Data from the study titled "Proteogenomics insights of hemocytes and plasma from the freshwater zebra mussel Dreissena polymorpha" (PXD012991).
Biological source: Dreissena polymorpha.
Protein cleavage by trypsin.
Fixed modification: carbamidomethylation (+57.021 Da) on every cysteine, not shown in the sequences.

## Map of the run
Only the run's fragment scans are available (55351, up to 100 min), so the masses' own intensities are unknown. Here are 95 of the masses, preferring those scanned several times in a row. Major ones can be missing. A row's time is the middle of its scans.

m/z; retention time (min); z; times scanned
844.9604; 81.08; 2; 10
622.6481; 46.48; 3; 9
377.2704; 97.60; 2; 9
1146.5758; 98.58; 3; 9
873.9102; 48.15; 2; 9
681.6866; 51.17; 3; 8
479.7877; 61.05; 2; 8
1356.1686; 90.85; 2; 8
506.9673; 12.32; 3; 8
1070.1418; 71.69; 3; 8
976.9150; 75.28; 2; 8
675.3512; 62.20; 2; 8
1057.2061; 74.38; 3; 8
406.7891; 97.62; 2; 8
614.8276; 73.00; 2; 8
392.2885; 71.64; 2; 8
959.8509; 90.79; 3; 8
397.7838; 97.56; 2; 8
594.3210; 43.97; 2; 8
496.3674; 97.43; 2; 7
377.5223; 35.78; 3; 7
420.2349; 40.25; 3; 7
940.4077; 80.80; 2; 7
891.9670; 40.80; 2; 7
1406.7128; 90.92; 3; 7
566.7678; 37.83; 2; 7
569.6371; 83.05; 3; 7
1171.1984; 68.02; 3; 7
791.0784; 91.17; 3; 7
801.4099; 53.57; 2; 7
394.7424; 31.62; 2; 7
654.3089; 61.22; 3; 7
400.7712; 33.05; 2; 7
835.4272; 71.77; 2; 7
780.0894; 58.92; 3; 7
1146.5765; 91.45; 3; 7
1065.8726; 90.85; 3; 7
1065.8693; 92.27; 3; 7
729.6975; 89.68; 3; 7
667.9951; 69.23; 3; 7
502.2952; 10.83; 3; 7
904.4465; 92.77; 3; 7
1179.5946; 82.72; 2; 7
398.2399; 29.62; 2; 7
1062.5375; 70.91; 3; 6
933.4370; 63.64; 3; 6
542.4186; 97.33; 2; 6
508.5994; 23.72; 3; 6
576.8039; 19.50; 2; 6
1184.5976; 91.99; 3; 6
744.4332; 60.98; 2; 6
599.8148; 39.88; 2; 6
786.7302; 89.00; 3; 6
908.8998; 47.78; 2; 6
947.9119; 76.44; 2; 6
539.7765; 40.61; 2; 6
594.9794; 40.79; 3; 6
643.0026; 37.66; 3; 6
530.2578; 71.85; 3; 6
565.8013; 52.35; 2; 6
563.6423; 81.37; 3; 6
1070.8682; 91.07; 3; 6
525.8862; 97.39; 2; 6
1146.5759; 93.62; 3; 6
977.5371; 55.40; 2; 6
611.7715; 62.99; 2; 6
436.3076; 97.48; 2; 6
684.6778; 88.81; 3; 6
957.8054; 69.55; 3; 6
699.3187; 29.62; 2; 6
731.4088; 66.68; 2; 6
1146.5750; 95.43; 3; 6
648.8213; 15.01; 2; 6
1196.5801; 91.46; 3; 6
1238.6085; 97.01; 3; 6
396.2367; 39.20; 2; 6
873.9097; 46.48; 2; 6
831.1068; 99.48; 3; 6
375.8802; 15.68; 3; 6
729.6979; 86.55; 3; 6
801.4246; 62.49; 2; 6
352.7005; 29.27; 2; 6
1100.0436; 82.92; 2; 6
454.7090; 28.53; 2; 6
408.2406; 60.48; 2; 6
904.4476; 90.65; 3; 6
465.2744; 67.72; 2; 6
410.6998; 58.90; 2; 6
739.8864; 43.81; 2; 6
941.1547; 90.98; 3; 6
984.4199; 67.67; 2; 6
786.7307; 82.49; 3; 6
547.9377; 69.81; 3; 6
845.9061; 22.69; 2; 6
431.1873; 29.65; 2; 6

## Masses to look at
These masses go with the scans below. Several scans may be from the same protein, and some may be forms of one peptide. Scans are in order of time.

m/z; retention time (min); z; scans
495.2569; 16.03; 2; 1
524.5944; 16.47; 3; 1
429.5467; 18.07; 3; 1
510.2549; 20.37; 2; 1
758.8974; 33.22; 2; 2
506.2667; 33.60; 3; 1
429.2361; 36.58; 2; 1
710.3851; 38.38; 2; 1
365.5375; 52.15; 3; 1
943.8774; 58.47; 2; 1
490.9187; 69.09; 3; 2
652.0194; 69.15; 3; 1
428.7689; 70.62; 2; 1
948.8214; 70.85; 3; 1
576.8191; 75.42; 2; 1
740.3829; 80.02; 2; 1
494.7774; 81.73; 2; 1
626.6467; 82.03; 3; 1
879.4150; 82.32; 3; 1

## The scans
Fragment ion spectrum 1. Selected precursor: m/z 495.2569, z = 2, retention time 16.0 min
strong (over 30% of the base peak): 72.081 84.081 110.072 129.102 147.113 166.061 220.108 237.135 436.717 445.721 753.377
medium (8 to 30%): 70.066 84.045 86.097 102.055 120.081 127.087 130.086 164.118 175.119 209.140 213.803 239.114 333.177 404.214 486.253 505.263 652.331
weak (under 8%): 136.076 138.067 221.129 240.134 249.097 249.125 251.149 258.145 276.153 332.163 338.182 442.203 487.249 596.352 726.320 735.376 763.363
Candidate: VHTFTAGEK
Chance of being right: 99%
Not ruled out: nothing close
Source protein: RING-type E3 ubiquitin transferase (DPMN_118871, A0A9D4JQP1)
Ions assigned:
147.113  y1
276.153  y2
333.177  y3
404.214  y4
505.263  y5
652.331  y6
753.377  y7
445.721  y8 2+
237.135  b2
338.182  b3
129.102  y1-H2O
130.086  y1-NH3
258.145  y2-H2O
487.249  y5-H2O
436.717  y8-H2O 2+
209.140  a2
486.253  precursor-H2O 2+
221.129  int(TF-CO)
239.114  int(HT)
249.125  int(TF)
72.081  imm. V
84.045  imm. E-H2O
84.081  imm. K-NH3
102.055  imm. E
110.072  imm. H
120.081  imm. F

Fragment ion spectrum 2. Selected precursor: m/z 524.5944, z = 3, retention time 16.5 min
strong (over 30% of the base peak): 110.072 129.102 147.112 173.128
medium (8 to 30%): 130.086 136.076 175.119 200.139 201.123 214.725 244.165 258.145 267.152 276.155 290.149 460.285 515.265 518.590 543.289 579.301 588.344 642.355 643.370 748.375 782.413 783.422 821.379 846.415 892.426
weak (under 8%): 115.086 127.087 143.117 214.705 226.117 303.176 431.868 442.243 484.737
Candidate: ERGVHTGSCGAATLR
Chance of being right: 95%
Not ruled out: nothing close
Source protein: (S)-3-amino-2-methylpropionate transaminase (DPMN_032975, A0A9D4RIS5)
Ions assigned:
175.119  y1
460.285  y4
588.344  y6
748.375  y7
892.426  y9
442.243  b4
579.301  b5
290.149  b5 2+
518.590  precursor-H2O 3+
110.072  imm. H

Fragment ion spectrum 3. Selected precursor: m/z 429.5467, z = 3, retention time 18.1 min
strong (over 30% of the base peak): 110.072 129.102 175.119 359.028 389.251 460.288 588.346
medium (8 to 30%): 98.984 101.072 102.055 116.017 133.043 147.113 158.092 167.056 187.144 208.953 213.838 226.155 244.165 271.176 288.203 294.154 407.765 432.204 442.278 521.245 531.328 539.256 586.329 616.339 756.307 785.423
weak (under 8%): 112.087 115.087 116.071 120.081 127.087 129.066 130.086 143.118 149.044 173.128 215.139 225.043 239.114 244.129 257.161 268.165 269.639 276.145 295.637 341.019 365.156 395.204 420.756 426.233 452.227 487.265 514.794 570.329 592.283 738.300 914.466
Compared with scan 2, the neutral mass is about 285.14 Da lighter. Shared peaks include scan 2's y1, y4 and y6. Moved by the same mass: that scan's b5 to 294.154 (b3 here).
Candidate: GVHTGSCGAATLR
Chance of being right: 99%
Not ruled out: nothing close
Source protein: (S)-3-amino-2-methylpropionate transaminase (DPMN_032975, A0A9D4RIS5)
Ions assigned:
175.119  y1
288.203  y2
389.251  y3
460.288  y4
531.328  y5
588.346  y6
294.154  b3
395.204  b4
452.227  b5
539.256  b6
756.307  b8
158.092  y1-NH3
271.176  y2-NH3
442.278  y4-H2O
257.161  y5-H2O 2+
276.145  b3-H2O
521.245  b6-H2O
738.300  b8-H2O
129.102  a2
101.072  int(GA-CO)
129.066  int(GA)
187.144  int(TL-CO)
215.139  int(TL)
239.114  int(HT)
244.129  int(AAT)
110.072  imm. H
112.087  imm. R-NH3
133.043  imm. C(cam)

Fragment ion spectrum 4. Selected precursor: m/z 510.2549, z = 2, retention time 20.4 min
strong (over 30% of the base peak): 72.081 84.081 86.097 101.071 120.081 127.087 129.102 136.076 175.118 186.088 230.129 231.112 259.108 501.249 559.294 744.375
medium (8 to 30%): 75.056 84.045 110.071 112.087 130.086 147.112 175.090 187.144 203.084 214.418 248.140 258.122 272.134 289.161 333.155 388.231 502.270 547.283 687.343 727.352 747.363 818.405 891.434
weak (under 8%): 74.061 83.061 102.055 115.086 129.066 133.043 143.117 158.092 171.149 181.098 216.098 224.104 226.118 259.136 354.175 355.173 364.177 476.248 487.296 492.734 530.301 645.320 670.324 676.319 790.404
Candidate: QFGQGNVNR
Chance of being right: 99%
Not ruled out: nothing close
Source protein: t-SNARE coiled-coil homology domain-containing protein (DPMN_006300, A0A9D4MV06)
Ions assigned:
175.118  y1
289.161  y2
388.231  y3
502.270  y4
559.294  y5
687.343  y6
744.375  y7
891.434  y8
333.155  b3
158.092  y1-NH3
272.134  y2-NH3
670.324  y6-NH3
727.352  y7-NH3
364.177  y7-NH3 2+
258.122  b2-H2O
259.108  b2-NH3
101.071  a1
248.140  a2
501.249  precursor-H2O 2+
186.088  int(GQ)
72.081  imm. V
84.045  imm. Q-NH3
112.087  imm. R-NH3
120.081  imm. F

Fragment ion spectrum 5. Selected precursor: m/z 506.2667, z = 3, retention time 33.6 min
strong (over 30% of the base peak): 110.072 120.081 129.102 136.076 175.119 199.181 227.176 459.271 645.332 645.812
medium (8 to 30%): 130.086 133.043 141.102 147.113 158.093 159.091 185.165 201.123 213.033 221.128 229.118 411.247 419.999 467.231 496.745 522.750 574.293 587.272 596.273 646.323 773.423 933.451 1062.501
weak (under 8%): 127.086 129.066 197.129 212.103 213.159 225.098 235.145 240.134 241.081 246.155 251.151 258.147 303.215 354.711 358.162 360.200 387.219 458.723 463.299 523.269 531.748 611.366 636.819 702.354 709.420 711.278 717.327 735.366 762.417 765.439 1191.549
Candidate: LLVEECKADVNAR
Chance of being right: 99%
Not ruled out: nothing close
Source protein: RING-type E3 ubiquitin transferase (DPMN_118871, A0A9D4JQP1)
Ions assigned:
175.119  y1
246.155  y2
360.200  y3
459.271  y4
574.293  y5
645.332  y6
773.423  y7
387.219  y7 2+
933.451  y8
467.231  y8 2+
1062.501  y9
531.748  y9 2+
1191.549  y10
596.273  y10 2+
645.812  y11 2+
702.354  y12 2+
227.176  b2
158.093  y1-NH3
458.723  y8-NH3 2+
522.750  y9-H2O 2+
587.272  y10-H2O 2+
199.181  a2
185.165  int(LV-CO)
201.123  int(VE-CO)
213.159  int(LV)
229.118  int(VE)
358.162  int(VEE)
133.043  imm. C(cam)

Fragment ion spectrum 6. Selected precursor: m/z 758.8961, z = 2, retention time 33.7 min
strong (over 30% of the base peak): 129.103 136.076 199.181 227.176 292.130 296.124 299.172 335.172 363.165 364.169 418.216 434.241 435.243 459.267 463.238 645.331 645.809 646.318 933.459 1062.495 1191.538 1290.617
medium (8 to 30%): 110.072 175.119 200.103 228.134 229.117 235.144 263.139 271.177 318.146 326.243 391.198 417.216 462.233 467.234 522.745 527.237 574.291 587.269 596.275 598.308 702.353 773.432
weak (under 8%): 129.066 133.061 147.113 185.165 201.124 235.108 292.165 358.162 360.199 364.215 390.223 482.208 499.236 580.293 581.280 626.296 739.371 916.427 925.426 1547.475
Same neutral mass as scan 5, in a different charge state and at about the same time. The peaks in common include that scan's y7, y8, y8 2+, y9, y10, y10 2+, y11 2+ and y12 2+.
Candidate: LLVEECKADVNAR
Chance of being right: 99%
Not ruled out: nothing close
Source protein: RING-type E3 ubiquitin transferase (DPMN_118871, A0A9D4JQP1)
Ions assigned:
175.119  y1
360.199  y3
459.267  y4
574.291  y5
645.331  y6
773.432  y7
933.459  y8
467.234  y8 2+
1062.495  y9
1191.538  y10
596.275  y10 2+
1290.617  y11
645.809  y11 2+
702.353  y12 2+
227.176  b2
326.243  b3
916.427  y8-NH3
522.745  y9-H2O 2+
587.269  y10-H2O 2+
199.181  a2
201.124  int(VE-CO)
229.117  int(VE)
358.162  int(VEE)

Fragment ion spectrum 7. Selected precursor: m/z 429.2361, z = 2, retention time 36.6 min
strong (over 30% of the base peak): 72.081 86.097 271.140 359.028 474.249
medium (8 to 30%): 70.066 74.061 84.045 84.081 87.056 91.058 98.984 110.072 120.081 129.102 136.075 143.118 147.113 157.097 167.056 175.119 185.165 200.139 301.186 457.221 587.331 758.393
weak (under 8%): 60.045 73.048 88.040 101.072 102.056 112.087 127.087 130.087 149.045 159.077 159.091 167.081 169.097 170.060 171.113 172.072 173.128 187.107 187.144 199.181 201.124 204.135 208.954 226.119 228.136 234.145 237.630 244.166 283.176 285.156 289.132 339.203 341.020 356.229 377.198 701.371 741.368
Candidate: VGNLPAMR
Chance of being right: 99%
Not ruled out: nothing close
Source protein: RING-type E3 ubiquitin transferase (DPMN_118871, A0A9D4JQP1)
Ions assigned:
175.119  y1
377.198  y3
474.249  y4
237.630  y4 2+
587.331  y5
701.371  y6
758.393  y7
157.097  b2
271.140  b3
289.132  y2-NH3
457.221  y4-NH3
741.368  y7-NH3
129.102  a2
169.097  int(PA)
172.072  int(GN)
200.139  int(NL-CO)
228.136  int(NL)
285.156  int(GNL)
70.066  imm. P
72.081  imm. V
86.097  imm. L/I
87.056  imm. N
112.087  imm. R-NH3

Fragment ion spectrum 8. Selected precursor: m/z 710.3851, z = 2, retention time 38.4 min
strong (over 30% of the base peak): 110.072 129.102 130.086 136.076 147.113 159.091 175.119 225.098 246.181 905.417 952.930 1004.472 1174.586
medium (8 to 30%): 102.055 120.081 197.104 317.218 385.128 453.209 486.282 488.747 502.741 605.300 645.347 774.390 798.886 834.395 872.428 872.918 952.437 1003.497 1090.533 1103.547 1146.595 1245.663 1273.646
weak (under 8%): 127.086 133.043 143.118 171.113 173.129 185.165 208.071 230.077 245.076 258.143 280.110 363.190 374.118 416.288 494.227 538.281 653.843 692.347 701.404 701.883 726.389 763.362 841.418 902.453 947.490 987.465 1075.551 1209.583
Candidate: LGYDGRQDVVAVK
Chance of being right: 95%
Not ruled out: nothing close
Source protein: RING-type E3 ubiquitin transferase (DPMN_118871, A0A9D4JQP1)
Ions assigned:
147.113  y1
246.181  y2
317.218  y3
416.288  y4
486.282  y9 2+
653.843  y12 2+
171.113  b2
905.417  b8
453.209  b8 2+
1004.472  b9
502.741  b9 2+
1103.547  b10
1174.586  b11
1273.646  b12
129.102  y1-H2O
130.086  y1-NH3
987.465  b9-NH3
494.227  b9-NH3 2+
143.118  a2
1075.551  a10
1146.595  a11
1245.663  a12
136.076  imm. Y

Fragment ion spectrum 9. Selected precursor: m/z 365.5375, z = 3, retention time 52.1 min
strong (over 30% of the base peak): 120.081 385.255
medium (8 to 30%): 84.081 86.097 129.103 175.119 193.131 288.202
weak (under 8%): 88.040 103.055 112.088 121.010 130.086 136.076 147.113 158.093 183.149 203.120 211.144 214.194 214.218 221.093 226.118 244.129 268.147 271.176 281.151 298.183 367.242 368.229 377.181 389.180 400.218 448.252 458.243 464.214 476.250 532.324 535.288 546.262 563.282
Candidate: DKYGVFPLR
Chance of being right: 99%
Not ruled out: nothing close
Source protein: DNA topoisomerase 2 (DPMN_188826, A0A9D4IBP9)
Ions assigned:
175.119  y1
288.202  y2
385.255  y3
193.131  y3 2+
532.324  y4
244.129  b2
464.214  b4
563.282  b5
158.093  y1-NH3
271.176  y2-NH3
367.242  y3-H2O
368.229  y3-NH3
226.118  b2-H2O
389.180  b3-H2O
88.040  a1
535.288  a5
183.149  int(PL-CO)
211.144  int(PL)
221.093  int(YG)
448.252  int(KYGV)
84.081  imm. K-NH3
86.097  imm. L/I
112.088  imm. R-NH3
120.081  imm. F
136.076  imm. Y

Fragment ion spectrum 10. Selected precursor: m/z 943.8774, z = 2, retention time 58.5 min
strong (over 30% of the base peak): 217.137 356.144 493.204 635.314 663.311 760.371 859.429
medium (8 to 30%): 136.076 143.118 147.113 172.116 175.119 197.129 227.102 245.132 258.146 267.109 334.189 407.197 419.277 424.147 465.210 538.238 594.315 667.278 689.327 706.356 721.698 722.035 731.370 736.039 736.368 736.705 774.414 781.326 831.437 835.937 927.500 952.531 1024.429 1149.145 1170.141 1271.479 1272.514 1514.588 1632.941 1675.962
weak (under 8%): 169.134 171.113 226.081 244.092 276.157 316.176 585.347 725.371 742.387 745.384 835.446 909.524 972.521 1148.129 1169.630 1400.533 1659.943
Candidate: MLQNESCGWNEMMEK
Chance of being right: 99%
Not ruled out: nothing close
Source protein: RING-type E3 ubiquitin transferase (DPMN_118871, A0A9D4JQP1)
Ions assigned:
147.113  y1
276.157  y2
407.197  y3
538.238  y4
667.278  y5
781.326  y6
1024.429  y8
1271.479  y10
1400.533  y11
1514.588  y12
245.132  b2
258.146  y2-H2O
217.137  a2

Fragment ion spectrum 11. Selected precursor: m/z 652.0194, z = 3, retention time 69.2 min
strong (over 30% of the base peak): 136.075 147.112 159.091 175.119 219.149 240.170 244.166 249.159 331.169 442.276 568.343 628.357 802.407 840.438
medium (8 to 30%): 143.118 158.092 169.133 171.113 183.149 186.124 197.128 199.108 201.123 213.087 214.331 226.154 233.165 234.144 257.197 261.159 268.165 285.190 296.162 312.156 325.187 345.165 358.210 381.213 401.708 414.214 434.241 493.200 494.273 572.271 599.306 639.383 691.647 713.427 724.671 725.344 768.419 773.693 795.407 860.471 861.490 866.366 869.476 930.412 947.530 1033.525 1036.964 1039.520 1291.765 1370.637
Candidate: YIHKLDFPVPDWPVAR with an M+1 precursor
Chance of being right: 85%
Not ruled out: nothing close
Source protein: a variant or close relative of (S)-3-amino-2-methylpropionate transaminase (DPMN_032975, A0A9D4RIS5)
Ions assigned:
175.119  y1
442.276  y4
628.357  y5
840.438  y7
414.214  b3
158.092  y1-NH3
249.159  a2
268.165  int(PVA)
312.156  int(VPD)
494.273  int(HKLD)
136.075  imm. Y
159.091  imm. W

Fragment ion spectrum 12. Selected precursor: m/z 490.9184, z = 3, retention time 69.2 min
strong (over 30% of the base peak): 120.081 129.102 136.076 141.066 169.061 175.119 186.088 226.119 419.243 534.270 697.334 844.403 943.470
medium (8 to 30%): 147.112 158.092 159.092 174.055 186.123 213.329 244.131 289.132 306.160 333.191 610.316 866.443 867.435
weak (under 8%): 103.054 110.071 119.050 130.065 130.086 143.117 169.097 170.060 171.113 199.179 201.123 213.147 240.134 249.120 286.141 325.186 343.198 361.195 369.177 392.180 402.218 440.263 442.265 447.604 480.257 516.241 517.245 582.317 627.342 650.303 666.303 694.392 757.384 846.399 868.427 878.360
Candidate: ANVDKVFYDLMR
Chance of being right: 99%
Not ruled out: nothing close
Source protein: small monomeric GTPase (DPMN_059928, A0A9D4C4B5)
Ions assigned:
175.119  y1
306.160  y2
419.243  y3
534.270  y4
697.334  y5
844.403  y6
943.470  y7
186.088  b2
627.342  b6
289.132  y2-NH3
402.218  y3-NH3
517.245  y4-NH3
169.061  b2-NH3
610.316  b6-NH3
757.384  b7-NH3
158.092  a2
244.131  int(DK)
343.198  int(VDK)
392.180  int(YDL)
442.265  int(VDKV)
120.081  imm. F
136.076  imm. Y

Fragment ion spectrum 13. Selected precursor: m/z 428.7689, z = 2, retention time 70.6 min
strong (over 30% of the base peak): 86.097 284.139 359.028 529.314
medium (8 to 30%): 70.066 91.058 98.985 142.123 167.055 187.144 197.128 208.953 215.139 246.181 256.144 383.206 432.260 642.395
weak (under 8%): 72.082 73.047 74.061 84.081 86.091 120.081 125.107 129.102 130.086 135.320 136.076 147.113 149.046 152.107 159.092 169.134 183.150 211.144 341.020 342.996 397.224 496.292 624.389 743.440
Candidate: LTLPWVK
Chance of being right: 98%
Not ruled out: nothing close
Source protein: Protein phosphatase 1 regulatory subunit 7 (DPMN_119991, A0A9D4GMN7)
Ions assigned:
147.113  y1
246.181  y2
432.260  y3
529.314  y4
642.395  y5
743.440  y6
215.139  b2
129.102  y1-H2O
130.086  y1-NH3
197.128  b2-H2O
187.144  a2
183.150  int(LP-CO)
211.144  int(LP)
256.144  int(PW-CO)
284.139  int(PW)
383.206  int(PWV)
397.224  int(LPW)
496.292  int(LPWV)
70.066  imm. P
72.082  imm. V
74.061  imm. T
84.081  imm. K-NH3
86.097  imm. L/I
159.092  imm. W

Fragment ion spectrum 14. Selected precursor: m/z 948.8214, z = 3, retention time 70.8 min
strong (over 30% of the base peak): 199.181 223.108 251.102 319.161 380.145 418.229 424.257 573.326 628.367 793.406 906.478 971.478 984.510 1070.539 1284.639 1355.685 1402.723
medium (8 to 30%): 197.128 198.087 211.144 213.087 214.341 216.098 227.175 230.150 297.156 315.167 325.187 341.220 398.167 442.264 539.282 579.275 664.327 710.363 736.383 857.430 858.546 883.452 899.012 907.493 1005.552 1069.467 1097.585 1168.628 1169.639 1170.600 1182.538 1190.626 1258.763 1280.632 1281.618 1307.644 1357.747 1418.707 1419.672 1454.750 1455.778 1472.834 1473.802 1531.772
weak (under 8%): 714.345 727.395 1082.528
Candidate: TKPPTLTEAKEDDFTAITFYPDLTK with an M+2 precursor
Chance of being right: 90%
Not ruled out: nothing close
Source protein: DNA topoisomerase 2 (DPMN_188826, A0A9D4IBP9)
Ions assigned:
573.326  y5
736.383  y6
883.452  y7
984.510  y8
1097.585  y9
1168.628  y10
1531.772  y13
230.150  b2
424.257  b4
971.478  b18-H2O 2+
1169.639  y10 isotope

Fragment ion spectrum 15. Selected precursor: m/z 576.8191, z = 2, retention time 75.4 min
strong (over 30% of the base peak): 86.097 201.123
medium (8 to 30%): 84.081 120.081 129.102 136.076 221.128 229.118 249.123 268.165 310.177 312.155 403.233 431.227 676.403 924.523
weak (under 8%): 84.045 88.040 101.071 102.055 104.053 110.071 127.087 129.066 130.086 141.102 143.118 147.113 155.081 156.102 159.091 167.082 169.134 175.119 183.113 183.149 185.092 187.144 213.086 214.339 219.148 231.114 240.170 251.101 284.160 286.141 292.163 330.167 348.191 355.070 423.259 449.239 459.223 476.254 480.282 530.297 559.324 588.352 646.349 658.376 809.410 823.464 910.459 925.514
Candidate: DITFVPGLYK
Chance of being right: 99%
Not ruled out: nothing close
Source protein: DNA topoisomerase 2 (DPMN_188826, A0A9D4IBP9)
Ions assigned:
147.113  y1
310.177  y2
423.259  y3
480.282  y4
676.403  y6
823.464  y7
924.523  y8
229.118  b2
330.167  b3
129.102  y1-H2O
130.086  y1-NH3
292.163  y2-H2O
312.155  b3-H2O
459.223  b4-H2O
88.040  a1
201.123  a2
127.087  int(PG-CO)
155.081  int(PG)
221.128  int(TF-CO)
231.114  int(TF-H2O)
249.123  int(TF)
268.165  int(PGL)
348.191  int(TFV)
431.227  int(PGLY)
84.081  imm. K-NH3
86.097  imm. L/I
120.081  imm. F
136.076  imm. Y

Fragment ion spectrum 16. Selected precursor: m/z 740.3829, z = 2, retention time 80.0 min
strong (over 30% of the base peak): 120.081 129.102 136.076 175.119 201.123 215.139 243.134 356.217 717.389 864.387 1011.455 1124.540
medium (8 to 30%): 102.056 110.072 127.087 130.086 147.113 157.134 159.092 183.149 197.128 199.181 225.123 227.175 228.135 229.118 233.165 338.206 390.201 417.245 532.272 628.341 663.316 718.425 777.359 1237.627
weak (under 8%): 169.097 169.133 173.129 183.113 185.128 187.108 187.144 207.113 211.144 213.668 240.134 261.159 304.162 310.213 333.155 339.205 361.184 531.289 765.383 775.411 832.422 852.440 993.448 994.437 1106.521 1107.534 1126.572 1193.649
Candidate: ELILFSNMDLER
Chance of being right: 99%
Not ruled out: nothing close
Source protein: DNA topoisomerase 2 (DPMN_188826, A0A9D4IBP9)
Ions assigned:
175.119  y1
304.162  y2
417.245  y3
532.272  y4
663.316  y5
777.359  y6
864.387  y7
1011.455  y8
1124.540  y9
1237.627  y10
243.134  b2
356.217  b3
993.448  y8-H2O
994.437  y8-NH3
1106.521  y9-H2O
225.123  b2-H2O
338.206  b3-H2O
102.056  a1
215.139  a2
199.181  int(LI-CO)
201.123  int(DL-CO)
227.175  int(LI)
229.118  int(DL)
233.165  int(LF-CO)
261.159  int(LF)
120.081  imm. F
1107.534  y9-H2O isotope

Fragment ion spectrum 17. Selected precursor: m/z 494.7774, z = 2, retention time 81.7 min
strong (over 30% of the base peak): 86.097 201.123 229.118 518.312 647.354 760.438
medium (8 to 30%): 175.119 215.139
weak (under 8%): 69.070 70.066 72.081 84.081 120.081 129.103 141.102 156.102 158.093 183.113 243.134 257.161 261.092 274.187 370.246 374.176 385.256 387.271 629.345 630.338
Candidate: DLIEMLVR
Chance of being right: 99%
Not ruled out: nothing close
Source protein: DNA topoisomerase 2 (DPMN_188826, A0A9D4IBP9)
Ions assigned:
175.119  y1
274.187  y2
387.271  y3
518.312  y4
647.354  y5
760.438  y6
229.118  b2
158.093  y1-NH3
257.161  y2-NH3
370.246  y3-NH3
629.345  y5-H2O
201.123  a2
215.139  int(IE-CO)
243.134  int(IE)
261.092  int(EM)
374.176  int(IEM)
72.081  imm. V
86.097  imm. L/I

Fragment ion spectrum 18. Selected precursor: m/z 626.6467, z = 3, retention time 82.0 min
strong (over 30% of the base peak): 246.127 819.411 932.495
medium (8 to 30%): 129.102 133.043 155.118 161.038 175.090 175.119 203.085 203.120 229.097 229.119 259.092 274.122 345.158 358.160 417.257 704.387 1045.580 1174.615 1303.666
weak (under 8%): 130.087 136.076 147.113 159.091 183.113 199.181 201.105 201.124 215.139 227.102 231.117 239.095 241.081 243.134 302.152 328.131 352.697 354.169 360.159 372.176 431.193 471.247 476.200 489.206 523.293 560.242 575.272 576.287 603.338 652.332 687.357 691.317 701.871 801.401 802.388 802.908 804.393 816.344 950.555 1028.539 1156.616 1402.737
Candidate: CLAMVEELIDTWNRK
Chance of being right: 99%
Not ruled out: nothing close
Source protein: (S)-3-amino-2-methylpropionate transaminase (DPMN_032975, A0A9D4RIS5)
Ions assigned:
147.113  y1
417.257  y3
603.338  y4
704.387  y5
352.697  y5 2+
819.411  y6
932.495  y7
1045.580  y8
523.293  y8 2+
1174.615  y9
1303.666  y10
652.332  y10 2+
1402.737  y11
701.871  y11 2+
802.908  y13 2+
274.122  b2
345.158  b3
476.200  b4
575.272  b5
129.102  y1-H2O
130.087  y1-NH3
687.357  y5-NH3
801.401  y6-H2O
802.388  y6-NH3
1156.616  y9-H2O
133.043  a1
246.127  a2
175.090  int(AM-CO)
201.124  int(VE-CO)
203.085  int(AM)
203.120  int(MV-CO)
215.139  int(EL-CO)
229.119  int(VE)
231.117  int(MV)
241.081  int(EE-H2O)
243.134  int(EL)
259.092  int(EE)
302.152  int(AMV)
354.169  int(EEL-H2O)
358.160  int(VEE)
360.159  int(MVE)
372.176  int(EEL)
431.193  int(AMVE)
471.247  int(VEEL)
159.091  imm. W

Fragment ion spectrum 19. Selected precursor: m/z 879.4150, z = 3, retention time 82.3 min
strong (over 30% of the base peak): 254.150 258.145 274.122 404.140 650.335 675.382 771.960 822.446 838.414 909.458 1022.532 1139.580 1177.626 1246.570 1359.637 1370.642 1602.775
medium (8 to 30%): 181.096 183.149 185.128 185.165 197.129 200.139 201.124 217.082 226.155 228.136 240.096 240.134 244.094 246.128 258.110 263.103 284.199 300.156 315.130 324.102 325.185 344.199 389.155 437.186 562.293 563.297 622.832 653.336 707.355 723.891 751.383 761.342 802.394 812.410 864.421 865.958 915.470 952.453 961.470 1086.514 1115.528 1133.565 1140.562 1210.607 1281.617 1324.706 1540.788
Candidate: not identified
Several fragments fit a peptide of similar m/z: LCYVALDFDQEMQIASTSSSLEK, 3+, precursor 879.08. Ions: b2 274.122, b3 437.186, y6 650.335, y7 751.383, y8 838.414, y9 909.458, y10 1022.532

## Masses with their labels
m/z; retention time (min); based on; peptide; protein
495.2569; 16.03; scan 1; VHTFTAGEK; RING-type E3 ubiquitin transferase (A0A9D4JQP1)
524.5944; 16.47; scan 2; ERGVHTGSCGAATLR; (S)-3-amino-2-methylpropionate transaminase (A0A9D4RIS5)
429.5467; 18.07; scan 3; GVHTGSCGAATLR; (S)-3-amino-2-methylpropionate transaminase (A0A9D4RIS5)
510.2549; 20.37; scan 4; QFGQGNVNR; t-SNARE coiled-coil homology domain-containing protein (A0A9D4MV06)
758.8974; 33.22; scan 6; LLVEECKADVNAR; RING-type E3 ubiquitin transferase (A0A9D4JQP1)
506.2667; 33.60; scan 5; LLVEECKADVNAR; RING-type E3 ubiquitin transferase (A0A9D4JQP1)
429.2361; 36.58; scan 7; VGNLPAMR; RING-type E3 ubiquitin transferase (A0A9D4JQP1)
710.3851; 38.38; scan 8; LGYDGRQDVVAVK; RING-type E3 ubiquitin transferase (A0A9D4JQP1)
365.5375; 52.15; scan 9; DKYGVFPLR; DNA topoisomerase 2 (A0A9D4IBP9)
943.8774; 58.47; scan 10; MLQNESCGWNEMMEK; RING-type E3 ubiquitin transferase (A0A9D4JQP1)
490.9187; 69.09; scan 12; ANVDKVFYDLMR; small monomeric GTPase (A0A9D4C4B5)
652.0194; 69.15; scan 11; YIHKLDFPVPDWPVAR with an M+1 precursor; a variant or close relative of (S)-3-amino-2-methylpropionate transaminase (A0A9D4RIS5)
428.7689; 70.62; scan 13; LTLPWVK; Protein phosphatase 1 regulatory subunit 7 (A0A9D4GMN7)
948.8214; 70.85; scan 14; TKPPTLTEAKEDDFTAITFYPDLTK with an M+2 precursor; DNA topoisomerase 2 (A0A9D4IBP9)
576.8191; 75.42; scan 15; DITFVPGLYK; DNA topoisomerase 2 (A0A9D4IBP9)
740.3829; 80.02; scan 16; ELILFSNMDLER; DNA topoisomerase 2 (A0A9D4IBP9)
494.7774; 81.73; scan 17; DLIEMLVR; DNA topoisomerase 2 (A0A9D4IBP9)
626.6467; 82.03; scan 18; CLAMVEELIDTWNRK; (S)-3-amino-2-methylpropionate transaminase (A0A9D4RIS5)
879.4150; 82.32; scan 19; unknown; -

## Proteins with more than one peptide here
- Scans 1, 5, 6, 7, 8 and 10: 5 peptides of RING-type E3 ubiquitin transferase (DPMN_118871, A0A9D4JQP1). These scans cover residues 210-222, 387-395, 407-421, 661-668 and 704-716 of its 950 residues.
- Scans 2, 3, 11 and 18: 4 peptides of (S)-3-amino-2-methylpropionate transaminase (DPMN_032975, A0A9D4RIS5) or of its close relatives.
- Scans 9, 14, 15, 16 and 17: 5 peptides of DNA topoisomerase 2 (DPMN_188826, A0A9D4IBP9). These scans cover residues 111-120, 238-262, 516-524, 739-750 and 1110-1117 of its 1661 residues.